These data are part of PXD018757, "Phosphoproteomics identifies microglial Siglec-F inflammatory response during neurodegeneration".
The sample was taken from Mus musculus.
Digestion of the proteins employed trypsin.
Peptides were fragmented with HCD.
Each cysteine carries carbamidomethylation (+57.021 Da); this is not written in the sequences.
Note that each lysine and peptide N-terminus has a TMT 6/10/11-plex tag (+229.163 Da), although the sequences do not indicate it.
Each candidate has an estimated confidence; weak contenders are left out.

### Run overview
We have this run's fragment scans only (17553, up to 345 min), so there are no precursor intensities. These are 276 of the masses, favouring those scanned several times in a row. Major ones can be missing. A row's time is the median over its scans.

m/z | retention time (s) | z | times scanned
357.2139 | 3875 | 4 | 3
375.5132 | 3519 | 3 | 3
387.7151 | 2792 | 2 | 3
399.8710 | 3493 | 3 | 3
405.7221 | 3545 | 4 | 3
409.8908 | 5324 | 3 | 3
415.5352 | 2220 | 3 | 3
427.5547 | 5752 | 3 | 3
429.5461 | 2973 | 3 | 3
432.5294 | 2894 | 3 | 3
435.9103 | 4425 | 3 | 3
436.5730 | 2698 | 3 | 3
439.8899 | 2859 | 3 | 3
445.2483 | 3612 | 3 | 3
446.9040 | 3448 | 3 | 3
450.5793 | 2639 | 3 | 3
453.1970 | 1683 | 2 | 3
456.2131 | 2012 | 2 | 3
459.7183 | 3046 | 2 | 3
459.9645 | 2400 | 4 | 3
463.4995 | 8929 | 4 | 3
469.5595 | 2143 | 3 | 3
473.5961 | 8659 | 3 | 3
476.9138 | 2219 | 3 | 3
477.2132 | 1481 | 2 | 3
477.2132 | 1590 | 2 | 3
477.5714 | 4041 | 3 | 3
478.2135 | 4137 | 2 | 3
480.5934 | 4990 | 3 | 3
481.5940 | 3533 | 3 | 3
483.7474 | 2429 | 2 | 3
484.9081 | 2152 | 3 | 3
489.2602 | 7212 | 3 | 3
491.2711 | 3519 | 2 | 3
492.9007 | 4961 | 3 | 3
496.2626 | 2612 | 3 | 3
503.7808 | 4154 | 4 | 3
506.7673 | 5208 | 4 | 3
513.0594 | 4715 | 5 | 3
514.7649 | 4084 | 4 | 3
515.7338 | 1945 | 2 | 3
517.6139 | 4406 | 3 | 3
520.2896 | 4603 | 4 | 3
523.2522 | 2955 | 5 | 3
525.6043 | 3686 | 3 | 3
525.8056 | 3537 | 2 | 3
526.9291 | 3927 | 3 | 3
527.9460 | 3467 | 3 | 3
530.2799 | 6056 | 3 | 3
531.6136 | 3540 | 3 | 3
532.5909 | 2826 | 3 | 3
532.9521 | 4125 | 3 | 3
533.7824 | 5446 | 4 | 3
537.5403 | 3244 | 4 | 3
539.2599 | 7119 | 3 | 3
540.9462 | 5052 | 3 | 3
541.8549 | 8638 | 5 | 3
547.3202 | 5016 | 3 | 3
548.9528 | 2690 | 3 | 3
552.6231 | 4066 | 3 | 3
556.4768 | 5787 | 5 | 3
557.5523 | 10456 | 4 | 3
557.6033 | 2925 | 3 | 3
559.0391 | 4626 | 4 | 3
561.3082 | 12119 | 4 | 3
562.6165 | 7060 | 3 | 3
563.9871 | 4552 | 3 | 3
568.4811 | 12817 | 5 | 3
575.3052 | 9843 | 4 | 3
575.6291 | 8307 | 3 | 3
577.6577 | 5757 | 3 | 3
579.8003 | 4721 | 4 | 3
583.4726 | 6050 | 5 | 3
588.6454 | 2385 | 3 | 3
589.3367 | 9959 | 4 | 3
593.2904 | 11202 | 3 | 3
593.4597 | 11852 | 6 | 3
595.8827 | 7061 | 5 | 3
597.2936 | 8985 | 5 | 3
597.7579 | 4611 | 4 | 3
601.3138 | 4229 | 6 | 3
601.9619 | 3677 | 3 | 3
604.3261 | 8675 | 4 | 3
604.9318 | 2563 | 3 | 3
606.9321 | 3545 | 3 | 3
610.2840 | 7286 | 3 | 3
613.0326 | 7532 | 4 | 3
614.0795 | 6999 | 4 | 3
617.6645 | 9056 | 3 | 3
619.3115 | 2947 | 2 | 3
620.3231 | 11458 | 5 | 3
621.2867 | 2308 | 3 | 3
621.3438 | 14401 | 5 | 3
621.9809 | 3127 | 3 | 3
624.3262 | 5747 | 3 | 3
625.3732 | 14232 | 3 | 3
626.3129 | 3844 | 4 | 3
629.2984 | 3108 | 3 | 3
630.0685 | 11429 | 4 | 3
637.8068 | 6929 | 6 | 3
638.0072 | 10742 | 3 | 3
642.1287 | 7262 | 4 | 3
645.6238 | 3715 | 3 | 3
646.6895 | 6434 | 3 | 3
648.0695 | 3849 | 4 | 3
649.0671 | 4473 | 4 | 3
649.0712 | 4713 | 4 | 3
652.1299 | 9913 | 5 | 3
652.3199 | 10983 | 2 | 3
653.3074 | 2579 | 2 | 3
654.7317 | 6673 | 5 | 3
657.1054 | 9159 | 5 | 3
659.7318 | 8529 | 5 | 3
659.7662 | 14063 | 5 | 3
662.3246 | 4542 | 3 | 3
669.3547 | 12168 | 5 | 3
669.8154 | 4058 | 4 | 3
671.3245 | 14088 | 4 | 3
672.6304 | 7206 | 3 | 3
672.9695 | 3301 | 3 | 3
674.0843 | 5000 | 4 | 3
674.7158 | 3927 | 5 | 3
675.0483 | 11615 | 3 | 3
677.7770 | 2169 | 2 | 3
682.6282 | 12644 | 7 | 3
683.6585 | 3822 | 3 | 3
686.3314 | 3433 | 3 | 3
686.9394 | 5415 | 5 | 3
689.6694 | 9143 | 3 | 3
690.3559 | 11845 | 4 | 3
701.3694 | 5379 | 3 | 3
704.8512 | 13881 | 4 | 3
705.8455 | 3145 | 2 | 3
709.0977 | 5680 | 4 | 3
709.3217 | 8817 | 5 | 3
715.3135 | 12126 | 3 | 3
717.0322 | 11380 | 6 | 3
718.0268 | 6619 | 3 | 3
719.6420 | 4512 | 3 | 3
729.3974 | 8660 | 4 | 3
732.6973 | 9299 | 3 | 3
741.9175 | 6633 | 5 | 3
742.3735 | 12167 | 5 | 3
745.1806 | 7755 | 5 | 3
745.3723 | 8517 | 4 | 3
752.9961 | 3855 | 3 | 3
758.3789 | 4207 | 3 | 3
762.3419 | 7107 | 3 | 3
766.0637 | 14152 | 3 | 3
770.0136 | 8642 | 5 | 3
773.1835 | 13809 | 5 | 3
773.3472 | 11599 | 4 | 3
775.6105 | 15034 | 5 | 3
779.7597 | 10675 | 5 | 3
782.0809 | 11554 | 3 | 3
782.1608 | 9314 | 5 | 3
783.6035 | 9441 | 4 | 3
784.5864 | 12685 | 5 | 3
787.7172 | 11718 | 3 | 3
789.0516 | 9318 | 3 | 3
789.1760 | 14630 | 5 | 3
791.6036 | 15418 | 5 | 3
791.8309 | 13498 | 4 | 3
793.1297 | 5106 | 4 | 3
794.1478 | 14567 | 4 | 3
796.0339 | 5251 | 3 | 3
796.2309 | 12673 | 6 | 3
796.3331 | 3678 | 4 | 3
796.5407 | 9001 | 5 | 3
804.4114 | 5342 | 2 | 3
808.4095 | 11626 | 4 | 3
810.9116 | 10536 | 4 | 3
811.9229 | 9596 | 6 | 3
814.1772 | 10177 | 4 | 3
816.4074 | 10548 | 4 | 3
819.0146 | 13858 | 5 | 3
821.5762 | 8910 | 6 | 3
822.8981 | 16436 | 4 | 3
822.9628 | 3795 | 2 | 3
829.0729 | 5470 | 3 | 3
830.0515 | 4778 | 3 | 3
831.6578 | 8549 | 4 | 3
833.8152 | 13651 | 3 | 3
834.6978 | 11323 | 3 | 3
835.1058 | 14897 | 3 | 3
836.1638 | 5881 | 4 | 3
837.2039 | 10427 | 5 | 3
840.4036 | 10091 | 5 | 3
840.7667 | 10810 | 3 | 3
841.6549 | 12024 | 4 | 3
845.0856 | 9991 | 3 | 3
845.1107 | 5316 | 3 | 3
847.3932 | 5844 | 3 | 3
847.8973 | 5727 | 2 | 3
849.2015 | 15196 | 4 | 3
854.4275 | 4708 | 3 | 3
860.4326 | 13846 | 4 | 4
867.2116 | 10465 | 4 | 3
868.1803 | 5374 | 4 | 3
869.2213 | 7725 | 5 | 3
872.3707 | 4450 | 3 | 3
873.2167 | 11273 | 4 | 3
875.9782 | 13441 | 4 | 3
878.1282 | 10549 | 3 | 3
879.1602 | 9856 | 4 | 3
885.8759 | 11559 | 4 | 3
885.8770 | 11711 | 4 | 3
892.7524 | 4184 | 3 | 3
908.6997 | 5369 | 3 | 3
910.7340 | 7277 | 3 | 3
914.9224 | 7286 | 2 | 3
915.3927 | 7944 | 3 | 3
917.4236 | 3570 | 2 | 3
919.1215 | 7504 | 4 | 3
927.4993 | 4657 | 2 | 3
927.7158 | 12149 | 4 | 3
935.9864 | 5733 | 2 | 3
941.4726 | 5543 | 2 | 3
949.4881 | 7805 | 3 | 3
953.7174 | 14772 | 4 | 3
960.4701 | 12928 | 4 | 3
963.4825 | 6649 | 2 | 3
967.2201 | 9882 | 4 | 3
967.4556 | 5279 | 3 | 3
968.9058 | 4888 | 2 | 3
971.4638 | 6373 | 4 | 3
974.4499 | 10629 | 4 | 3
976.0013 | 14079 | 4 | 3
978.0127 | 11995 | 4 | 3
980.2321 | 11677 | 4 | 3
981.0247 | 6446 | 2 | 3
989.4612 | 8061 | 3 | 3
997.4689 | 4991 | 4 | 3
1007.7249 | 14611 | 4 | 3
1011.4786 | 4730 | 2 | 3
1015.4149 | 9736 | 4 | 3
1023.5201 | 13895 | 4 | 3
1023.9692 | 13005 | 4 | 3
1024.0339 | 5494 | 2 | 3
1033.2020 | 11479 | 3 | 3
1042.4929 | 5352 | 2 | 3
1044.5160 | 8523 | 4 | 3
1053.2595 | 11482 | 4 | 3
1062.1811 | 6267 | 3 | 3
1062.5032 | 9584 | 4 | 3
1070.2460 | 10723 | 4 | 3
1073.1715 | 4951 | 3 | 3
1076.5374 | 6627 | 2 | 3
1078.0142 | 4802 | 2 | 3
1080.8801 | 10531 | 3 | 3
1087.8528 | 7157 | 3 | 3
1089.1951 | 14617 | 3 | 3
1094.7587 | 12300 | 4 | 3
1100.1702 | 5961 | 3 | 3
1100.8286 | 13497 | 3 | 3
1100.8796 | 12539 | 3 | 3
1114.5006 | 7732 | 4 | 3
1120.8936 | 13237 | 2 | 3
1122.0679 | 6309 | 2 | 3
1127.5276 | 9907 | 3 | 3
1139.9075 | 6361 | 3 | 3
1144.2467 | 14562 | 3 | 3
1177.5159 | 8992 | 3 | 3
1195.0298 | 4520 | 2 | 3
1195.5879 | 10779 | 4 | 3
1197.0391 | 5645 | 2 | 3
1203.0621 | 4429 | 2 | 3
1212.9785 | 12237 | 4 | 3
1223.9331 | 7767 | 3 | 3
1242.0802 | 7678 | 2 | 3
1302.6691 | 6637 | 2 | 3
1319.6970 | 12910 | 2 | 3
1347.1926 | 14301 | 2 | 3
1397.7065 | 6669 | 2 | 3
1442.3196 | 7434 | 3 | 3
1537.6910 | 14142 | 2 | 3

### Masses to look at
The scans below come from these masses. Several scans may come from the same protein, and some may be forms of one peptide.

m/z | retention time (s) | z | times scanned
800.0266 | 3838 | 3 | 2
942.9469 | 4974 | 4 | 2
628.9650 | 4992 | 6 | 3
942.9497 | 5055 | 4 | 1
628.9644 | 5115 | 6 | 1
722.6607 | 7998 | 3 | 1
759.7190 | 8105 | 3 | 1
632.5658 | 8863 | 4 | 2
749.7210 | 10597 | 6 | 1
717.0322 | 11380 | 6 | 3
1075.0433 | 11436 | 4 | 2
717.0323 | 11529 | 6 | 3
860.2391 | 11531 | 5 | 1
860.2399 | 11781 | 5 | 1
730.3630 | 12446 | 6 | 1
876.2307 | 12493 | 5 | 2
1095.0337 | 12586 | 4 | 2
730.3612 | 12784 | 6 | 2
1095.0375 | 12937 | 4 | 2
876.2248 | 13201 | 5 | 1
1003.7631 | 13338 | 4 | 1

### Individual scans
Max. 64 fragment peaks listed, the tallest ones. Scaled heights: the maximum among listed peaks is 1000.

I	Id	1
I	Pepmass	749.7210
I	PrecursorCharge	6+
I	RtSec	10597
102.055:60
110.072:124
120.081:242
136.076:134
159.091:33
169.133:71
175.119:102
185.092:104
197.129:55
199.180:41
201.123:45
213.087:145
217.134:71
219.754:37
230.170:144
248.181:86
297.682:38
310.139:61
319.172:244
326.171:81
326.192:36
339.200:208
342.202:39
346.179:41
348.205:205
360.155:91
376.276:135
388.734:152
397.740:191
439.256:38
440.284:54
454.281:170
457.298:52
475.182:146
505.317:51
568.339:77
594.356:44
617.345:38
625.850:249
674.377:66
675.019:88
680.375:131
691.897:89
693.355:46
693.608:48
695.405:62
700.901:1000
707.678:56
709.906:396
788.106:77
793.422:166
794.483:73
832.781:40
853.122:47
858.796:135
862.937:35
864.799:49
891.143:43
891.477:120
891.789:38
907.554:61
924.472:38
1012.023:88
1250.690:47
Likeliest peptide: INHTVILDDPFDDPPDLLIPDRS(+79.97)PEPTKEQLDSGR
Estimated confidence: 0.90
From: Peptidyl-prolyl cis-trans isomerase-like 4 (Ppil4, Q9CXG3)
Ion assignments: 102.055 = imm(E), 110.072 = imm(H), 120.081 = imm(F), 175.119 = y1+, 185.092 = int. DP-CO, 201.123 = int. TV, 213.087 = int. DP, 230.170 = whole tag, 297.682 = b3++, 310.139 = int. DPP, 319.172 = y3+, 326.171 = int. PDL, 339.200 = b4-H2O++, 342.202 = int. ILD, 348.205 = b4++, 360.155 = int. DPF, 388.734 = b5-H2O++, 397.740 = b5++, 439.256 = int. PDLL, 454.281 = b6++, 457.298 = b2+, 475.182 = int. DDPF, 568.339 = b8++, 594.356 = b3+, 625.850 = b9++, 674.377 = b10++, 680.375 = y10++, 695.405 = b4+, 707.678 = y16+++, 793.422 = y12++, 862.937 = b13++, 907.554 = b6+, 1012.023 = y16-H3PO4++, 1250.690 = b9+

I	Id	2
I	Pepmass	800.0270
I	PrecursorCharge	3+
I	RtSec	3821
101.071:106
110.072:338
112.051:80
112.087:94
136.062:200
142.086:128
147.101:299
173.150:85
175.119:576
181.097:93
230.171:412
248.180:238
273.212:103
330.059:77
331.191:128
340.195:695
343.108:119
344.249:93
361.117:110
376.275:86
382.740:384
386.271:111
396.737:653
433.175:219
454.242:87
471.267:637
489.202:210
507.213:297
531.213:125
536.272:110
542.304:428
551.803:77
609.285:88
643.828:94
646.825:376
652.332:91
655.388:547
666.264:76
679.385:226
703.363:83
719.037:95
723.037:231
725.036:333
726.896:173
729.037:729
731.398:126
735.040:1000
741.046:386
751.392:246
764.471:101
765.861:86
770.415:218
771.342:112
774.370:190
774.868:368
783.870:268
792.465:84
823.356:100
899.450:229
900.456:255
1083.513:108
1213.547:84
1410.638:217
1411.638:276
Likeliest peptide: RHSS(+79.97)LPTES(+79.97)DEDIAPAQR
Estimated confidence: 0.75
Next best: RHS(+79.97)SLPTES(+79.97)DEDIAPAQR - 0.10; RHSS(+79.97)LPT(+79.97)ESDEDIAPAQR - 0.05
From: AP-3 complex subunit delta-1 (Ap3d1, O54774)
Ion assignments (best match): 101.071 = imm(Q), 110.072 = imm(H), 112.087 = imm(R-NH3), 175.119 = y1+, 230.171 = whole tag, 340.195 = b4-H3PO4++, 386.271 = b1+, 396.737 = b5-H3PO4++, 454.242 = y4-NH3+, 471.267 = y4+, 542.304 = y5+, 655.388 = y6+, 679.385 = b4-H3PO4+, 770.415 = y7+, 792.465 = b5-H3PO4+, 823.356 = b12-H3PO4++, 899.450 = y8+, 900.456 = y8+ M+1, 1083.513 = y10-H3PO4+, 1410.638 = y13-H3PO4+, 1411.638 = y13-H3PO4+ M+1

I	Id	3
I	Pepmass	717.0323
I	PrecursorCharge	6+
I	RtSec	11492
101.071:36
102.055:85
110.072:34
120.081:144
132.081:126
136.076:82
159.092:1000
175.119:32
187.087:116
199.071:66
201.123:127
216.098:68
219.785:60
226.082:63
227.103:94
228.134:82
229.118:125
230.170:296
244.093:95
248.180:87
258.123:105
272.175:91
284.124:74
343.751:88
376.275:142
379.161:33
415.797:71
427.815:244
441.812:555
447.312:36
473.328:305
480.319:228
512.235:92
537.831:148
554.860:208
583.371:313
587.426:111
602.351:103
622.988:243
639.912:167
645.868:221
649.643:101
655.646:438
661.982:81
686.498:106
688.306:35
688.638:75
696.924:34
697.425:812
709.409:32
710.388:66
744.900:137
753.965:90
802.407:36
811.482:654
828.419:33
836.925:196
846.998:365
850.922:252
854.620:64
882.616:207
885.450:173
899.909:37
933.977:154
Likeliest peptide: KVPVPEGLDLDAWINEPPS(+79.97)DS(+79.97)ESEDEKPK
Estimated confidence: 0.90
Next best: KVPVPEGLDLDAWINEPPS(+79.97)DSES(+79.97)EDEKPK - 0.05
From: AP-3 complex subunit delta-1 (Ap3d1, O54774)
Ion assignments (best match): 102.055 = imm(E), 159.092 = imm(W), 201.123 = int. LD-CO, 216.098 = int. NE-CO, 226.082 = int. NE-H2O, 227.103 = int. PE, 228.134 = int. IN, 229.118 = int. LD, 230.170 = whole tag, 244.093 = int. NE, 258.123 = int. AW, 284.124 = int. PEG, 343.751 = b2++, 376.275 = y1+, 415.797 = y3++, 441.812 = b4++, 473.328 = y2+, 480.319 = y4++, 512.235 = int. PEGLD, 537.831 = y5++, 554.860 = b6++, 583.371 = b7++, 587.426 = b1+, 602.351 = y6++, 639.912 = b8++, 645.868 = y7++, 686.498 = b2+, 688.306 = y13+++, 688.638 = y13+++ M+1, 697.425 = b9++, 710.388 = y8++, 744.900 = y9-H3PO4++, 753.965 = b10++, 802.407 = y10-H3PO4++, 811.482 = b11++, 846.998 = b12++, 854.620 = a4+, 882.616 = b4+

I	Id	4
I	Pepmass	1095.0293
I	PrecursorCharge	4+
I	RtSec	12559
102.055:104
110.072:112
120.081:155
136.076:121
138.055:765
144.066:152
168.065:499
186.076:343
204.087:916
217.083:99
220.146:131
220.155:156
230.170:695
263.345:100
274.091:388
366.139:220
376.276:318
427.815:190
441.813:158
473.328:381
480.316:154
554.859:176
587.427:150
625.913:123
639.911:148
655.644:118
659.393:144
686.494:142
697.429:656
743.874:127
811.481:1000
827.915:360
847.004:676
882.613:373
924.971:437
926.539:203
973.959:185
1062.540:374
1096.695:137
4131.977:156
Against scan 3, this peptide measures about 79.94 Da heavier. Shared peaks include that scan's b6++, b8++, b9++, b11++, b12++, y1+, y2+ and y4++.
Likeliest peptide: KVPVPEGLDLDAWINEPPS(+79.97)DS(+79.97)ES(+79.97)EDEKPK
Estimated confidence: 0.70
Next best: other - 0.30
From: AP-3 complex subunit delta-1 (Ap3d1, O54774), if the peptide is right
Ion assignments: 102.055 = imm(E), 230.170 = whole tag, 376.276 = y1+, 441.813 = b4++, 473.328 = y2+, 480.316 = y4++, 554.859 = b6++, 587.427 = b1+, 639.911 = b8++, 686.494 = b2+, 697.429 = b9++, 811.481 = b11++, 847.004 = b12++, 882.613 = b4+

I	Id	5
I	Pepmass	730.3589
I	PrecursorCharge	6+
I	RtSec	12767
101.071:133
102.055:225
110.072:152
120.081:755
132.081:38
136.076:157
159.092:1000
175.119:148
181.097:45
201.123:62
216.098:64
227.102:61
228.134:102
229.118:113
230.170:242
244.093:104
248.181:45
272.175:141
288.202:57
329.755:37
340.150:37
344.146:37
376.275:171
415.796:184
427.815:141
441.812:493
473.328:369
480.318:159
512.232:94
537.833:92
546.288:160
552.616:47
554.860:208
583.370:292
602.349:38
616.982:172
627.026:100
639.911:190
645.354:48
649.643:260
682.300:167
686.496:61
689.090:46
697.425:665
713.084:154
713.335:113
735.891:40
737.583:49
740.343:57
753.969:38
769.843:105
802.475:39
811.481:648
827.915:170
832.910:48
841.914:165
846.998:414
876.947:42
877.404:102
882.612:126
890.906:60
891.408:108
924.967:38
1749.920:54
Against scan 3, the neutral mass is about 79.96 Da heavier. The peaks in common include that scan's b11++, b12++, y1+, y2+, y3++, y4++, y5++ and y6++.
Likeliest peptide: KVPVPEGLDLDAWINEPPS(+79.97)DS(+79.97)ES(+79.97)EDEKPK
Estimated confidence: 0.80
Next best: other - 0.20
From: AP-3 complex subunit delta-1 (Ap3d1, O54774), if the peptide is right
Ion assignments: 102.055 = imm(E), 159.092 = imm(W), 201.123 = int. LD-CO, 216.098 = int. NE-CO, 227.102 = int. PE, 228.134 = int. IN, 229.118 = int. LD, 230.170 = whole tag, 244.093 = int. NE, 344.146 = int. DLD, 376.275 = y1+, 415.796 = y3++, 441.812 = b4++, 473.328 = y2+, 480.318 = y4++, 512.232 = int. PEGLD, 537.833 = y5++, 554.860 = b6++, 583.370 = b7++, 602.349 = y6++, 639.911 = b8++, 686.496 = b2+, 697.425 = b9++, 753.969 = b10++, 802.475 = b11-H2O++, 811.481 = b11++, 846.998 = b12++, 882.612 = b4+

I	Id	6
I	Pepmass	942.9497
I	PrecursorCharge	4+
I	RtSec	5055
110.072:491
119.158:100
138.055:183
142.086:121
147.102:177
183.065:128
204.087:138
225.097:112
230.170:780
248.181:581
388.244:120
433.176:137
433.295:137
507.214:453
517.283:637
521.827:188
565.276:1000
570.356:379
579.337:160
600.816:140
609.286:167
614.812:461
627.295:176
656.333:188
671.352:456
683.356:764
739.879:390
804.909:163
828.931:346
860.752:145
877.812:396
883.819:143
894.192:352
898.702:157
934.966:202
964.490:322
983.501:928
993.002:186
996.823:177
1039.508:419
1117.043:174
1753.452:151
Likeliest peptide: TGEPS(+79.97)PPHDVLHEPPDTVS(+79.97)DDDKDHGK
Estimated confidence: 0.60
Next best: TGEPS(+79.97)PPHDVLHEPPDT(+79.97)VSDDDKDHGK - 0.35
From: RalA-binding protein 1 (Ralbp1, Q62172)
Ion assignments (best match): 110.072 = imm(H), 230.170 = whole tag, 388.244 = b2+, 433.295 = y2+, 517.283 = b3+, 521.827 = y5++, 565.276 = b9-H3PO4++, 570.356 = y3+, 579.337 = y6++, 614.812 = b10-H3PO4++, 671.352 = b11-H3PO4++, 683.356 = b5-H3PO4+, 739.879 = b12-H3PO4++, 828.931 = y11-H3PO4++, 934.966 = y13-H3PO4++, 983.501 = y14-H3PO4++, 996.823 = y22+++

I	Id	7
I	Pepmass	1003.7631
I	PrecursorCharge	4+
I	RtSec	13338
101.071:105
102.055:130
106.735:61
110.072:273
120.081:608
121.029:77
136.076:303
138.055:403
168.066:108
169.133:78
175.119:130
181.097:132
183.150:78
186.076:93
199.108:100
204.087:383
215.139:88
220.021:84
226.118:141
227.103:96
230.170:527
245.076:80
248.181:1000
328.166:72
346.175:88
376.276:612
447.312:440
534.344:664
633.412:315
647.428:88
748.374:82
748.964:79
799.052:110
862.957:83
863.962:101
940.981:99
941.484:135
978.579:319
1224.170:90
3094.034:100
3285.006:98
Likeliest peptide: none found

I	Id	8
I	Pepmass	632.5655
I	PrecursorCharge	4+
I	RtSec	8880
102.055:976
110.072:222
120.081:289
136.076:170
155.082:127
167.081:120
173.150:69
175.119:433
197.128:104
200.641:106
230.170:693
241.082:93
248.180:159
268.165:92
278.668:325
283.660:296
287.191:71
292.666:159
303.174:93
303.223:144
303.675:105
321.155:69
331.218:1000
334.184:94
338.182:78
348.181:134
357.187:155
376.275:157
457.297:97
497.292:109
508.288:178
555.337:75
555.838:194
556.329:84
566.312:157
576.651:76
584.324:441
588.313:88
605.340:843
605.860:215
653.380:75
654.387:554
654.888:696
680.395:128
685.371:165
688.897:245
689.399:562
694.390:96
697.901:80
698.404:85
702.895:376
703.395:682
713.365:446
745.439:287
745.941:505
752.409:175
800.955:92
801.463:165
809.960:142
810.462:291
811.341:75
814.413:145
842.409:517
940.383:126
Likeliest peptide: TPS(+79.97)SEEIS(+79.97)PTKFPGLYR
Estimated confidence: 0.55
Next best: TPSS(+79.97)EEIS(+79.97)PTKFPGLYR - 0.40
From: RalA-binding protein 1 (Ralbp1, Q62172)
Ion assignments (best match): 102.055 = imm(E), 120.081 = imm(F), 136.076 = imm(Y), 155.082 = int. PG, 175.119 = y1+, 230.170 = whole tag, 268.165 = int. PGL, 303.174 = y5++, 303.223 = a1+, 321.155 = y2-NH3+, 331.218 = b1+, 338.182 = y2+, 497.292 = b3-H3PO4+, 508.288 = y4+, 555.337 = y7++, 584.324 = b4-H3PO4+, 588.313 = y5-NH3+, 605.340 = y5+, 605.860 = y8++, 654.387 = y9++, 654.888 = y9++ M+1, 688.897 = y10-H3PO4++, 713.365 = b5-H3PO4+, 745.439 = y11-H3PO4++, 745.941 = y11-H3PO4++ M+1, 752.409 = y6+, 809.960 = y12-H3PO4++, 811.341 = b5+, 842.409 = b6-H3PO4+, 940.383 = b6+

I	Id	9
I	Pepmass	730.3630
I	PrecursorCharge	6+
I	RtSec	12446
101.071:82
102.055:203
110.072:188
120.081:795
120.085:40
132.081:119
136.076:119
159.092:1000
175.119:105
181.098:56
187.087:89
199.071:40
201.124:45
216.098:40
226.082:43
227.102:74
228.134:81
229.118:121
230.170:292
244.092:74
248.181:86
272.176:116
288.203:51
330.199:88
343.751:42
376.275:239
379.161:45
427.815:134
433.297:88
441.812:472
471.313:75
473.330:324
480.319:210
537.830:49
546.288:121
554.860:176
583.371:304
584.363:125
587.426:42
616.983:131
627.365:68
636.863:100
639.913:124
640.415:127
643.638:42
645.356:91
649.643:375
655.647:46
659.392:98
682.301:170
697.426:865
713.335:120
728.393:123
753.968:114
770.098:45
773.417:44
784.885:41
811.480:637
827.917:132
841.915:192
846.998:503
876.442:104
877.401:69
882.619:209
Against scan 3, the neutral mass is about 79.98 Da heavier. The peaks in common include scan 3's b9++, b10++, b11++, b12++, y1+, y2+, y4++ and y5++.
Likeliest peptide: KVPVPEGLDLDAWINEPPS(+79.97)DS(+79.97)ES(+79.97)EDEKPK
Estimated confidence: 0.80
Next best: other - 0.20
From: AP-3 complex subunit delta-1 (Ap3d1, O54774), if the peptide is right
Ion assignments: 102.055 = imm(E), 159.092 = imm(W), 201.124 = int. LD-CO, 216.098 = int. NE-CO, 226.082 = int. NE-H2O, 227.102 = int. PE, 228.134 = int. IN, 229.118 = int. LD, 230.170 = whole tag, 244.092 = int. NE, 343.751 = b2++, 376.275 = y1+, 433.297 = b4-NH3++, 441.812 = b4++, 471.313 = y4-H2O++, 473.330 = y2+, 480.319 = y4++, 537.830 = y5++, 554.860 = b6++, 583.371 = b7++, 584.363 = int. EKP, 587.426 = b1+, 636.863 = y7-H3PO4++, 639.913 = b8++, 640.415 = b8++ M+1, 697.426 = b9++, 753.968 = b10++, 784.885 = y9-H3PO4++, 811.480 = b11++, 846.998 = b12++, 882.619 = b4+

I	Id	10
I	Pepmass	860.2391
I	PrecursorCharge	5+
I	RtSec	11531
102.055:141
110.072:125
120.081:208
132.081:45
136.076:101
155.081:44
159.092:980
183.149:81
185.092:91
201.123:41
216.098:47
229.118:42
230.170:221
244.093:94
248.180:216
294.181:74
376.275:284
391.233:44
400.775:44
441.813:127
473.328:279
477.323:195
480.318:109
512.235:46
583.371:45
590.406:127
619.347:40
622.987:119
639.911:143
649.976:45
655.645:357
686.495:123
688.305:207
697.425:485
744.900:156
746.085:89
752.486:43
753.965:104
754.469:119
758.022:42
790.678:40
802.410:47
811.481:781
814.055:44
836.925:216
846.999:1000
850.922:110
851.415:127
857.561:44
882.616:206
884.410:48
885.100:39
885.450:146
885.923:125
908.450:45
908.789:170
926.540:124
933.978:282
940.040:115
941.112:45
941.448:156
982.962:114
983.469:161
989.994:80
Same neutral mass as scan 3, at another charge. Shared peaks include scan 3's b9++, b10++, b11++, b12++, y1+, y2+, y4++ and y13+++.
Likeliest peptide: KVPVPEGLDLDAWINEPPS(+79.97)DS(+79.97)ESEDEKPK
Estimated confidence: 0.65
Next best: KVPVPEGLDLDAWINEPPS(+79.97)DSES(+79.97)EDEKPK - 0.35
From: AP-3 complex subunit delta-1 (Ap3d1, O54774)
Ion assignments (best match): 102.055 = imm(E), 159.092 = imm(W), 201.123 = int. LD-CO, 216.098 = int. NE-CO, 229.118 = int. LD, 230.170 = whole tag, 244.093 = int. NE, 294.181 = int. PVP, 376.275 = y1+, 441.813 = b4++, 473.328 = y2+, 480.318 = y4++, 512.235 = int. PEGLD, 583.371 = b7++, 639.911 = b8++, 686.495 = b2+, 688.305 = y13+++, 697.425 = b9++, 744.900 = y9-H3PO4++, 753.965 = b10++, 754.469 = b10++ M+1, 802.410 = y10-H3PO4++, 811.481 = b11++, 846.999 = b12++, 882.616 = b4+, 940.040 = b13++, 982.962 = y13-H3PO4++, 983.469 = y13-H3PO4++ M+1

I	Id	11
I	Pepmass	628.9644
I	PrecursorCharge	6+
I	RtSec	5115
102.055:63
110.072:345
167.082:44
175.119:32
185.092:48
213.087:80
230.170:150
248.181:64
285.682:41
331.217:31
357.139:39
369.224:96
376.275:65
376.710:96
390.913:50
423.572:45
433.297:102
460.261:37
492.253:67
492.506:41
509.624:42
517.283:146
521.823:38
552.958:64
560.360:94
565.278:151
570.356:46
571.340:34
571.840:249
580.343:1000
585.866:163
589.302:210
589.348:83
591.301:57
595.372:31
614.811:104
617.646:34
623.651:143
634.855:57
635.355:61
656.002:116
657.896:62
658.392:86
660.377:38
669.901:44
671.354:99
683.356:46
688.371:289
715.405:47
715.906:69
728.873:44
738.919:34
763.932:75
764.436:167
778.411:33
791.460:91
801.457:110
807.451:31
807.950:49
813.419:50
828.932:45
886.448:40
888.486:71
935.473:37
Likeliest peptide: TGEPS(+79.97)PPHDVLHEPPDTVS(+79.97)DDDKDHGK
Estimated confidence: 0.90
Next best: TGEPS(+79.97)PPHDVLHEPPDT(+79.97)VSDDDKDHGK - 0.05
From: RalA-binding protein 1 (Ralbp1, Q62172)
Ion assignments (best match): 102.055 = imm(E), 110.072 = imm(H), 230.170 = whole tag, 285.682 = y3++, 331.217 = b1+, 376.275 = y1+, 433.297 = y2+, 517.283 = b3+, 521.823 = y5++, 565.278 = b9-H3PO4++, 570.356 = y3+, 614.811 = b10-H3PO4++, 671.354 = b11-H3PO4++, 683.356 = b5-H3PO4+, 728.873 = y9-H3PO4++, 778.411 = y10-H3PO4++, 828.932 = y11-H3PO4++, 886.448 = y12-H3PO4++

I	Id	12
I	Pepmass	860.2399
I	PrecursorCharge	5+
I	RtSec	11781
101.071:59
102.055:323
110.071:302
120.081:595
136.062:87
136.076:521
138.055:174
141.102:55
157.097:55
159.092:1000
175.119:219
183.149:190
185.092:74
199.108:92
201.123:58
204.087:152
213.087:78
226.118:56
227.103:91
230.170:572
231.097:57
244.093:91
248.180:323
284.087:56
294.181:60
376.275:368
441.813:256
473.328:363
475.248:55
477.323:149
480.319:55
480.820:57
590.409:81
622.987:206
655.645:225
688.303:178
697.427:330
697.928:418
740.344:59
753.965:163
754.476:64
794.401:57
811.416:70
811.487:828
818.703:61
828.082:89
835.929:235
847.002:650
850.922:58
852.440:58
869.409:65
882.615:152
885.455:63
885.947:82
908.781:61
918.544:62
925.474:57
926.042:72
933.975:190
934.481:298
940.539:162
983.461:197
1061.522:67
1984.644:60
Likeliest peptide: KVPVPEGLDLDAWINEPPSDS(+79.97)ES(+79.97)EDEKPK
Estimated confidence: 0.35
Next best: KVPVPEGLDLDAWINEPPS(+79.97)DS(+79.97)ESEDEKPK - 0.30; KVPVPEGLDLDAWINEPPS(+79.97)DSES(+79.97)EDEKPK - 0.25
From: AP-3 complex subunit delta-1 (Ap3d1, O54774)
Ion assignments (best match): 102.055 = imm(E), 159.092 = imm(W), 230.170 = whole tag, 294.181 = int. PVP, 376.275 = y1+, 441.813 = b4++, 473.328 = y2+, 480.319 = y4++, 480.820 = y4++ M+1, 688.303 = y13+++, 697.427 = b9++, 697.928 = b9++ M+1, 753.965 = b10++, 811.487 = b11++, 847.002 = b12++, 882.615 = b4+

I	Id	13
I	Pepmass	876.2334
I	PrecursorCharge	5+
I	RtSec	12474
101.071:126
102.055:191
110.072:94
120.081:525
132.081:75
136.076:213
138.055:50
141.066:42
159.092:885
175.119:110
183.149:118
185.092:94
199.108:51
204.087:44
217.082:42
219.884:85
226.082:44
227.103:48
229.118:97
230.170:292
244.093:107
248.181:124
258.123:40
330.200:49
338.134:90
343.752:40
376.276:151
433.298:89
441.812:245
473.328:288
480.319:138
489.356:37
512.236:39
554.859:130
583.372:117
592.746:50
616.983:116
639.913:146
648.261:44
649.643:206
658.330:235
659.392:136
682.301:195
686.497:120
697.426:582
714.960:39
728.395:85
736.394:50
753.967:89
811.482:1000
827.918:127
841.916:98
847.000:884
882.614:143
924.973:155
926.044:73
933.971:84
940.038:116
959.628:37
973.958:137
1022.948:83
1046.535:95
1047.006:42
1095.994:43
Relative to scan 3, the neutral mass is about 79.98 Da heavier. Shared peaks include scan 3's b8++, b9++, b10++, b11++, b12++, y1+, y2+ and y4++. Shifted by that mass, divided by the ion's charge: that scan's y13+++ to 714.960.
Likeliest peptide: KVPVPEGLDLDAWINEPPS(+79.97)DS(+79.97)ES(+79.97)EDEKPK
Estimated confidence: 0.85
Next best: other - 0.15
From: AP-3 complex subunit delta-1 (Ap3d1, O54774)
Ion assignments: 102.055 = imm(E), 159.092 = imm(W), 199.108 = int. PE-CO, 226.082 = int. NE-H2O, 227.103 = int. PE, 229.118 = int. LD, 230.170 = whole tag, 244.093 = int. NE, 258.123 = int. AW, 343.752 = b2++, 376.276 = y1+, 433.298 = b4-NH3++, 441.812 = b4++, 473.328 = y2+, 480.319 = y4++, 512.236 = int. PEGLD, 554.859 = b6++, 583.372 = b7++, 639.913 = b8++, 686.497 = b2+, 697.426 = b9++, 714.960 = y13+++, 753.967 = b10++, 811.482 = b11++, 847.000 = b12++, 882.614 = b4+, 940.038 = b13++, 959.628 = y4+, 1022.948 = y13-H3PO4++

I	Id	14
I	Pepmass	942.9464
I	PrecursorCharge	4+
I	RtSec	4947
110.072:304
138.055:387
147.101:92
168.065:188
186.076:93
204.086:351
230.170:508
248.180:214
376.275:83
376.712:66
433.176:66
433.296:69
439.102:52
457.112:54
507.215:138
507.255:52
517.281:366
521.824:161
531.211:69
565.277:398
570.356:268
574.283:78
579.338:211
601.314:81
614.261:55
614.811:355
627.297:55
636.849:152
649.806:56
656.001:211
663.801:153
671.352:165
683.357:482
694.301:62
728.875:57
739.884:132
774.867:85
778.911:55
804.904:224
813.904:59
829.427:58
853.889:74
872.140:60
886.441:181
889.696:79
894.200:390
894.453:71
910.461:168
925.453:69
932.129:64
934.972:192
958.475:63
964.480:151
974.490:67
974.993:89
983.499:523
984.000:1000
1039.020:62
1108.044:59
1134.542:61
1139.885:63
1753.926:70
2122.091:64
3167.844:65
Same neutral mass as scan 11, at another charge, but 3 min earlier. Shared peaks include scan 11's b3+, y1+, y2+, y3+ and y5++.
Likeliest peptide: TGEPS(+79.97)PPHDVLHEPPDTVS(+79.97)DDDKDHGK
Estimated confidence: 0.85
Next best: TGEPS(+79.97)PPHDVLHEPPDT(+79.97)VSDDDKDHGK - 0.10
From: RalA-binding protein 1 (Ralbp1, Q62172)
Ion assignments (best match): 110.072 = imm(H), 230.170 = whole tag, 376.275 = y1+, 433.296 = y2+, 517.281 = b3+, 521.824 = y5++, 565.277 = b9-H3PO4++, 570.356 = y3+, 579.338 = y6++, 614.261 = b9++, 614.811 = b10-H3PO4++, 636.849 = y7++, 663.801 = b10++, 671.352 = b11-H3PO4++, 683.357 = b5-H3PO4+, 728.875 = y9-H3PO4++, 739.884 = b12-H3PO4++, 886.441 = y12-H3PO4++, 934.972 = y13-H3PO4++, 983.499 = y14-H3PO4++, 984.000 = y14-H3PO4++ M+1

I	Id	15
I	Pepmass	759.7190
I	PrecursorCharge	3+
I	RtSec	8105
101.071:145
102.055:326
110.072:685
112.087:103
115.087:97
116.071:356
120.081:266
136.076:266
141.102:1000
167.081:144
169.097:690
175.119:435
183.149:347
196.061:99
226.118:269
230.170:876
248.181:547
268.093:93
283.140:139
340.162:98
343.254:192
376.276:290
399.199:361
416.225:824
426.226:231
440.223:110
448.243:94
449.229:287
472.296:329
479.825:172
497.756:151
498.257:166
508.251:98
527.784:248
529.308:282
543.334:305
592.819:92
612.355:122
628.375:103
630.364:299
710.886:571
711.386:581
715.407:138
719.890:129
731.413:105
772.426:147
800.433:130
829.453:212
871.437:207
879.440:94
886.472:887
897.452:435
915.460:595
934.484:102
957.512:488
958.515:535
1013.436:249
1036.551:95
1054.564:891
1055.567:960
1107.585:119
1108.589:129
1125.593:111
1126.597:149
Likeliest peptide: LEASTS(+79.97)DPLPAGGGSVLPGSR
Estimated confidence: 0.90
Next best: LEAST(+79.97)SDPLPAGGGSVLPGSR - 0.10
From: PH and SEC7 domain-containing protein 1 (Psd, Q5DTT2)
Ion assignments (best match): 102.055 = imm(E), 112.087 = imm(R-NH3), 175.119 = y1+, 226.118 = int. PAG, 230.170 = whole tag, 283.140 = int. PAGG, 340.162 = int. PAGGG, 343.254 = b1+, 399.199 = y4-NH3+, 416.225 = y4+, 472.296 = b2+, 527.784 = y12++, 529.308 = y5+, 543.334 = b3+, 612.355 = b4-H2O+, 628.375 = y6+, 630.364 = b4+, 715.407 = y7+, 731.413 = b5+, 772.426 = y8+, 800.433 = b6-H3PO4+, 829.453 = y9+, 886.472 = y10+, 915.460 = b7-H3PO4+, 957.512 = y11+, 958.515 = y11+ M+1, 1013.436 = b7+, 1036.551 = y12-H2O+, 1054.564 = y12+, 1055.567 = y12+ M+1, 1125.593 = b9-H3PO4+, 1126.597 = b9-H3PO4+ M+1

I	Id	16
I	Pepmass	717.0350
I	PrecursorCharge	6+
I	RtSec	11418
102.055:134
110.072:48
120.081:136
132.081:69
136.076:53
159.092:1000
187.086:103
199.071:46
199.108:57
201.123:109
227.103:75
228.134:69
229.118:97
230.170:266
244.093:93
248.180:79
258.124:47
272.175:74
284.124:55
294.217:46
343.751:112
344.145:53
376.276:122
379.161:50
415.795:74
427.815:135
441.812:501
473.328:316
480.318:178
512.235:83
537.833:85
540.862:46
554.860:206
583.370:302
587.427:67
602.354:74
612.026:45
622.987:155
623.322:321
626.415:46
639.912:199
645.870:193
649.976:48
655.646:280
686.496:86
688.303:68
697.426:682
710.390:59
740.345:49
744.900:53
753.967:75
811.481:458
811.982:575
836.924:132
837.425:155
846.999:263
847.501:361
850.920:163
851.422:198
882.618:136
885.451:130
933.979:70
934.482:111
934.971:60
Same precursor as scan 3. Shared peaks include scan 3's y2+, y3++, y4++, y5++, y6++, y7++, y8++ and y13+++.
Likeliest peptide: KVPVPEGLDLDAWINEPPS(+79.97)DS(+79.97)ESEDEKPK
Estimated confidence: 0.90
Next best: KVPVPEGLDLDAWINEPPS(+79.97)DSES(+79.97)EDEKPK - 0.05
From: AP-3 complex subunit delta-1 (Ap3d1, O54774)
Ion assignments (best match): 102.055 = imm(E), 159.092 = imm(W), 199.108 = int. PE-CO, 201.123 = int. LD-CO, 227.103 = int. PE, 228.134 = int. IN, 229.118 = int. LD, 230.170 = whole tag, 244.093 = int. NE, 258.124 = int. AW, 284.124 = int. PEG, 294.217 = b1++, 343.751 = b2++, 344.145 = int. DLD, 376.276 = y1+, 415.795 = y3++, 441.812 = b4++, 473.328 = y2+, 480.318 = y4++, 512.235 = int. PEGLD, 537.833 = y5++, 554.860 = b6++, 583.370 = b7++, 587.427 = b1+, 602.354 = y6++, 639.912 = b8++, 645.870 = y7++, 686.496 = b2+, 688.303 = y13+++, 697.426 = b9++, 710.390 = y8++, 744.900 = y9-H3PO4++, 753.967 = b10++, 811.481 = b11++, 811.982 = b11++ M+1, 846.999 = b12++, 847.501 = b12++ M+1, 882.618 = b4+

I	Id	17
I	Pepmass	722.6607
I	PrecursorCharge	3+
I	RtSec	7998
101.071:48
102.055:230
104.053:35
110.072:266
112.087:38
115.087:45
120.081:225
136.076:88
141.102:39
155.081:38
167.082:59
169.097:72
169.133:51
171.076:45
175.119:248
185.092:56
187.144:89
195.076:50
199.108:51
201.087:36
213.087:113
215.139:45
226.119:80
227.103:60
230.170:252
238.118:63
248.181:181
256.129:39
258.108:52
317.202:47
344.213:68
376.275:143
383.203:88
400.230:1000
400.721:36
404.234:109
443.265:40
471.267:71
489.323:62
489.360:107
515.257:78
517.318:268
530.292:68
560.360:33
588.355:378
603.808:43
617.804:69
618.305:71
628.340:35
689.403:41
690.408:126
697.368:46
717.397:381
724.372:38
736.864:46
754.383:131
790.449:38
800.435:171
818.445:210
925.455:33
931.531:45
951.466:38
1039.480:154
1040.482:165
Likeliest peptide: SSLAETLDS(+79.97)TGS(+79.97)LDPQR
Estimated confidence: 0.70
Next best: SSLAETLDST(+79.97)GS(+79.97)LDPQR - 0.25
From: Solute carrier family 23 member 2 (Slc23a2, Q9EPR4)
Ion assignments (best match): 101.071 = imm(Q), 102.055 = imm(E), 112.087 = imm(R-NH3), 175.119 = y1+, 185.092 = int. DP-CO, 187.144 = int. TL-CO, 201.087 = int. AE, 213.087 = int. DP, 215.139 = int. TL, 226.119 = int. PQ, 230.170 = whole tag, 317.202 = b1+, 383.203 = y3-NH3+, 400.230 = y3+, 404.234 = b2+, 489.323 = a3+, 515.257 = y4+, 517.318 = b3+, 560.360 = a4+, 588.355 = b4+, 628.340 = y5+, 689.403 = a5+, 697.368 = y6-H3PO4+, 717.397 = b5+, 754.383 = y7-H3PO4+, 790.449 = a6+, 800.435 = b6-H2O+, 818.445 = b6+, 931.531 = b7+

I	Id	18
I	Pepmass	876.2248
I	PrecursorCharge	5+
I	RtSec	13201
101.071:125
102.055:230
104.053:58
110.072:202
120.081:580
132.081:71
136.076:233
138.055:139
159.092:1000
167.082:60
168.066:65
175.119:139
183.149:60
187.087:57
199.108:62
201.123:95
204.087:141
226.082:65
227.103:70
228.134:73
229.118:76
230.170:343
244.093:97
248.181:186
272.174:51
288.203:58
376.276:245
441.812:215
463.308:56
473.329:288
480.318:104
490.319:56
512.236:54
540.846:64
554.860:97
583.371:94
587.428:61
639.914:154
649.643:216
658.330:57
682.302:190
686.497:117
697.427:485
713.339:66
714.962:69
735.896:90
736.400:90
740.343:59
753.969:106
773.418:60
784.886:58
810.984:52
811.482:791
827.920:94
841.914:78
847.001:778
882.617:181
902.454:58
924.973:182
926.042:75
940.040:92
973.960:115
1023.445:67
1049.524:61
The same precursor as scan 13, but 12 min later. Shared peaks include that scan's b10++, b11++, b12++, b13++, y1+, y2+, y4++ and y13+++.
Likeliest peptide: KVPVPEGLDLDAWINEPPS(+79.97)DS(+79.97)ES(+79.97)EDEKPK
Estimated confidence: 0.85
Next best: other - 0.15
From: AP-3 complex subunit delta-1 (Ap3d1, O54774)
Ion assignments: 102.055 = imm(E), 159.092 = imm(W), 199.108 = int. PE-CO, 201.123 = int. LD-CO, 226.082 = int. NE-H2O, 227.103 = int. PE, 228.134 = int. IN, 229.118 = int. LD, 230.170 = whole tag, 244.093 = int. NE, 376.276 = y1+, 441.812 = b4++, 473.329 = y2+, 480.318 = y4++, 512.236 = int. PEGLD, 554.860 = b6++, 583.371 = b7++, 587.428 = b1+, 639.914 = b8++, 686.497 = b2+, 697.427 = b9++, 714.962 = y13+++, 753.969 = b10++, 784.886 = y9-H3PO4++, 811.482 = b11++, 847.001 = b12++, 882.617 = b4+, 940.040 = b13++

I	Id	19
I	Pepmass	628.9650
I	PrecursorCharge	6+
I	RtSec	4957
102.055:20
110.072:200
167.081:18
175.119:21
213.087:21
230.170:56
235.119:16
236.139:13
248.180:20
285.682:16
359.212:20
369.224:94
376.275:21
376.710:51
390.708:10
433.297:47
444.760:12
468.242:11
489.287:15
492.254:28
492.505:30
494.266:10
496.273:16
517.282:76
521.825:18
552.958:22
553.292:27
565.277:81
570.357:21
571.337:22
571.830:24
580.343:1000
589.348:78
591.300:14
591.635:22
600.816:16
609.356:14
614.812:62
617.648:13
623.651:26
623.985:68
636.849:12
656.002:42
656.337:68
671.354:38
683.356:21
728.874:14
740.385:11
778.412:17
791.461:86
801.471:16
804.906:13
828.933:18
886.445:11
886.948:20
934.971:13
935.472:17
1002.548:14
Same precursor as scan 11, but 3 min earlier. The peaks in common include that scan's b3+, y1+, y2+, y3+, y3++ and y5++.
Likeliest peptide: TGEPS(+79.97)PPHDVLHEPPDTVS(+79.97)DDDKDHGK
Estimated confidence: 0.95
Next best: TGEPS(+79.97)PPHDVLHEPPDT(+79.97)VSDDDKDHGK - 0.05
From: RalA-binding protein 1 (Ralbp1, Q62172)
Ion assignments (best match): 102.055 = imm(E), 110.072 = imm(H), 230.170 = whole tag, 285.682 = y3++, 376.275 = y1+, 433.297 = y2+, 489.287 = a3+, 517.282 = b3+, 521.825 = y5++, 565.277 = b9-H3PO4++, 570.357 = y3+, 614.812 = b10-H3PO4++, 636.849 = y7++, 671.354 = b11-H3PO4++, 683.356 = b5-H3PO4+, 728.874 = y9-H3PO4++, 778.412 = y10-H3PO4++, 828.933 = y11-H3PO4++, 886.445 = y12-H3PO4++, 886.948 = y12-H3PO4++ M+1, 934.971 = y13-H3PO4++, 935.472 = y13-H3PO4++ M+1

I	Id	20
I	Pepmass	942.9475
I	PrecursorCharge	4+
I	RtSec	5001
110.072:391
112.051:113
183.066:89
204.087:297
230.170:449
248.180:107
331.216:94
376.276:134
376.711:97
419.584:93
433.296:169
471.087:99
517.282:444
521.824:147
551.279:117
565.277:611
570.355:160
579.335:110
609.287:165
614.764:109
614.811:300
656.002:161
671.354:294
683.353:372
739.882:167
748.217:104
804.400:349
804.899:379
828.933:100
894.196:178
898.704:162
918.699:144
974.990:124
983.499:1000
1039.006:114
Same precursor as scan 14. The peaks in common include scan 14's b3+, y1+, y2+, y3+, y5++ and y6++.
Likeliest peptide: TGEPS(+79.97)PPHDVLHEPPDTVS(+79.97)DDDKDHGK
Estimated confidence: 0.65
Next best: TGEPS(+79.97)PPHDVLHEPPDT(+79.97)VSDDDKDHGK - 0.35
From: RalA-binding protein 1 (Ralbp1, Q62172)
Ion assignments (best match): 110.072 = imm(H), 230.170 = whole tag, 331.216 = b1+, 376.276 = y1+, 433.296 = y2+, 517.282 = b3+, 521.824 = y5++, 565.277 = b9-H3PO4++, 570.355 = y3+, 579.335 = y6++, 614.811 = b10-H3PO4++, 671.354 = b11-H3PO4++, 683.353 = b5-H3PO4+, 739.882 = b12-H3PO4++, 804.400 = b13-H3PO4++, 804.899 = b13-H3PO4++ M+1, 828.933 = y11-H3PO4++, 983.499 = y14-H3PO4++

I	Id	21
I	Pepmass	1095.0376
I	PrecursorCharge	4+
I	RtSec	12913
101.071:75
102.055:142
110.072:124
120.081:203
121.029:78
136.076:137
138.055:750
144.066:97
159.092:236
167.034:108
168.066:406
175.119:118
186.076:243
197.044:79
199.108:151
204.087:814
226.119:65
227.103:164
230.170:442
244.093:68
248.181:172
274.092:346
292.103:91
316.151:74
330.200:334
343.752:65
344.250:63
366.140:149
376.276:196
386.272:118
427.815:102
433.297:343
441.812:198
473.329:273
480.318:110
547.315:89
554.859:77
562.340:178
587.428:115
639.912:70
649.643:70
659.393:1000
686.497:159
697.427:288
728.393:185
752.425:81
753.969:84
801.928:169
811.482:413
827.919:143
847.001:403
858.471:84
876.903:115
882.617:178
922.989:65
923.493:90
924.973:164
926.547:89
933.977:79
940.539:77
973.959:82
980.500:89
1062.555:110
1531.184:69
Same neutral mass as scan 13, at another charge, but 7 min later. Recurring here: scan 13's b8++, b9++, b10++, b11++, b12++, y1+, y2+ and y4++.
Likeliest peptide: KVPVPEGLDLDAWINEPPS(+79.97)DS(+79.97)ES(+79.97)EDEKPK
Estimated confidence: 0.70
Next best: other - 0.30
From: AP-3 complex subunit delta-1 (Ap3d1, O54774), if the peptide is right
Ion assignments: 102.055 = imm(E), 159.092 = imm(W), 230.170 = whole tag, 343.752 = b2++, 376.276 = y1+, 433.297 = b4-NH3++, 441.812 = b4++, 473.329 = y2+, 480.318 = y4++, 554.859 = b6++, 587.428 = b1+, 639.912 = b8++, 686.497 = b2+, 697.427 = b9++, 753.969 = b10++, 811.482 = b11++, 847.001 = b12++, 882.617 = b4+

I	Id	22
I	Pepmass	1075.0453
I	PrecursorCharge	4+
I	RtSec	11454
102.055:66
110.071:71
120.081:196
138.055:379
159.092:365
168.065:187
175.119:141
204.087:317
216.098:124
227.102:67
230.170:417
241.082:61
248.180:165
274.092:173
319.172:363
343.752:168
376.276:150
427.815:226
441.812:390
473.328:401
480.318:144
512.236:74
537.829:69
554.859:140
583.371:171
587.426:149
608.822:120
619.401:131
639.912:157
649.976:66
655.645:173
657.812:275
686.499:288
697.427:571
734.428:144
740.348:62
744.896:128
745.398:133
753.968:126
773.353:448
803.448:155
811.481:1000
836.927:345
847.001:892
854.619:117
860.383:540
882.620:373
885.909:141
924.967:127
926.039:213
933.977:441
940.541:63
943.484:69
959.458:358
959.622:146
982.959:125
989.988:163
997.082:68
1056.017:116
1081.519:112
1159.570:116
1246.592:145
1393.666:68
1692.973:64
The same neutral mass as scan 3, in a different charge state. Shared peaks include scan 3's b9++, b10++, b11++, b12++, y1+, y2+, y4++ and y5++.
Likeliest peptide: KVPVPEGLDLDAWINEPPS(+79.97)DS(+79.97)ESEDEKPK
Estimated confidence: 0.55
Next best: KVPVPEGLDLDAWINEPPS(+79.97)DSES(+79.97)EDEKPK - 0.40
From: AP-3 complex subunit delta-1 (Ap3d1, O54774)
Ion assignments (best match): 102.055 = imm(E), 159.092 = imm(W), 227.102 = int. PE, 230.170 = whole tag, 343.752 = b2++, 376.276 = y1+, 441.812 = b4++, 473.328 = y2+, 480.318 = y4++, 512.236 = int. PEGLD, 537.829 = y5++, 554.859 = b6++, 583.371 = b7++, 587.426 = b1+, 639.912 = b8++, 686.499 = b2+, 697.427 = b9++, 744.896 = y9-H3PO4++, 745.398 = y9-H3PO4++ M+1, 753.968 = b10++, 811.481 = b11++, 847.001 = b12++, 854.619 = a4+, 882.620 = b4+, 885.909 = y11-H3PO4++, 959.622 = y4+, 982.959 = y13-H3PO4++

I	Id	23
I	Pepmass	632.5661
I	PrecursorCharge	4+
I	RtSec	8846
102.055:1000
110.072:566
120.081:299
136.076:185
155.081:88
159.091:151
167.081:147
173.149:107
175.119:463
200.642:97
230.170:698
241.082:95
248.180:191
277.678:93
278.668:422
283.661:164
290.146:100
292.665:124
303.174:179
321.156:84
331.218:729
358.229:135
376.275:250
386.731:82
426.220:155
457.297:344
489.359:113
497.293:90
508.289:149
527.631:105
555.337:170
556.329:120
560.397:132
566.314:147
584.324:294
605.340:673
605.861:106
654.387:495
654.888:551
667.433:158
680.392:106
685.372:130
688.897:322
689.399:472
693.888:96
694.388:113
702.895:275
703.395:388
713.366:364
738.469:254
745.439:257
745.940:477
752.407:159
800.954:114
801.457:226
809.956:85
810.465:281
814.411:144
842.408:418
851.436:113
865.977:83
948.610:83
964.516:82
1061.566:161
Likeliest peptide: TPSS(+79.97)EEIS(+79.97)PTKFPGLYR
Estimated confidence: 0.50
Next best: TPS(+79.97)SEEIS(+79.97)PTKFPGLYR - 0.50
From: RalA-binding protein 1 (Ralbp1, Q62172)
Ion assignments (best match): 102.055 = imm(E), 120.081 = imm(F), 136.076 = imm(Y), 175.119 = y1+, 230.170 = whole tag, 303.174 = y5++, 321.156 = y2-NH3+, 331.218 = b1+, 497.293 = b3-H2O+, 508.289 = y4+, 555.337 = y7++, 584.324 = b4-H3PO4+, 605.340 = y5+, 605.861 = y8++, 654.387 = y9++, 654.888 = y9++ M+1, 688.897 = y10-H3PO4++, 689.399 = y10-H3PO4++ M+1, 713.366 = b5-H3PO4+, 745.439 = y11-H3PO4++, 752.407 = y6+, 809.956 = y12-H3PO4++, 842.408 = b6-H3PO4+

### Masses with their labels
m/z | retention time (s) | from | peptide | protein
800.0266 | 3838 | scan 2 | RHSS(+79.97)LPTES(+79.97)DEDIAPAQR (site uncertain) | Ap3d1
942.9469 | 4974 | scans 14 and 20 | TGEPS(+79.97)PPHDVLHEPPDTVS(+79.97)DDDKDHGK (site uncertain) | Ralbp1
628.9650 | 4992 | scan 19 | TGEPS(+79.97)PPHDVLHEPPDTVS(+79.97)DDDKDHGK (site uncertain) | Ralbp1
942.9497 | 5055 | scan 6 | TGEPS(+79.97)PPHDVLHEPPDTVS(+79.97)DDDKDHGK (site uncertain) | Ralbp1
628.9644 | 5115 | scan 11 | TGEPS(+79.97)PPHDVLHEPPDTVS(+79.97)DDDKDHGK (site uncertain) | Ralbp1
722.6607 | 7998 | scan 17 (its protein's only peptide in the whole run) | SSLAETLDS(+79.97)TGS(+79.97)LDPQR (site uncertain) | Slc23a2 (rests on one peptide)
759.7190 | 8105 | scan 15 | LEASTS(+79.97)DPLPAGGGSVLPGSR (site uncertain) | Psd
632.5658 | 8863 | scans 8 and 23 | TPS(+79.97)SEEIS(+79.97)PTKFPGLYR (site uncertain) | Ralbp1
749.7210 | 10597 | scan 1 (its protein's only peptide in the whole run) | INHTVILDDPFDDPPDLLIPDRS(+79.97)PEPTKEQLDSGR | Ppil4 (rests on one peptide)
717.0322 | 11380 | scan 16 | KVPVPEGLDLDAWINEPPS(+79.97)DS(+79.97)ESEDEKPK (site uncertain) | Ap3d1
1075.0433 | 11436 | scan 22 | KVPVPEGLDLDAWINEPPS(+79.97)DS(+79.97)ESEDEKPK (site uncertain) | Ap3d1
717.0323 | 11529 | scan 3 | KVPVPEGLDLDAWINEPPS(+79.97)DS(+79.97)ESEDEKPK (site uncertain) | Ap3d1
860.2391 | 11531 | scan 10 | KVPVPEGLDLDAWINEPPS(+79.97)DS(+79.97)ESEDEKPK (site uncertain) | Ap3d1
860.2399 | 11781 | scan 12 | KVPVPEGLDLDAWINEPPSDS(+79.97)ES(+79.97)EDEKPK (site uncertain) | Ap3d1
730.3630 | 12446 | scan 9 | KVPVPEGLDLDAWINEPPS(+79.97)DS(+79.97)ES(+79.97)EDEKPK (uncertain) | Ap3d1, if the peptide is right
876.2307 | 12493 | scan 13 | KVPVPEGLDLDAWINEPPS(+79.97)DS(+79.97)ES(+79.97)EDEKPK | Ap3d1
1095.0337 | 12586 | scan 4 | KVPVPEGLDLDAWINEPPS(+79.97)DS(+79.97)ES(+79.97)EDEKPK (uncertain) | Ap3d1, if the peptide is right
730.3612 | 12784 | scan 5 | KVPVPEGLDLDAWINEPPS(+79.97)DS(+79.97)ES(+79.97)EDEKPK (uncertain) | Ap3d1, if the peptide is right
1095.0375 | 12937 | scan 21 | KVPVPEGLDLDAWINEPPS(+79.97)DS(+79.97)ES(+79.97)EDEKPK (uncertain) | Ap3d1, if the peptide is right
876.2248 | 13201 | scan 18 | KVPVPEGLDLDAWINEPPS(+79.97)DS(+79.97)ES(+79.97)EDEKPK | Ap3d1
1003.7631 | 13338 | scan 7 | unknown | -

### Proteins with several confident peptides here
- Scans 2, 3, 10, 12, 13, 16, 18 and 22: 2 peptides of AP-3 complex subunit delta-1 (Ap3d1, O54774). These scans cover residues 614-642 and 752-769 of its 1199 residues. Scans 4, 5, 9 and 21 may belong here too.
- Scans 6, 8, 11, 14, 19, 20 and 23: 2 peptides of RalA-binding protein 1 (Ralbp1, Q62172). These scans cover residues 27-70 of its 648 residues.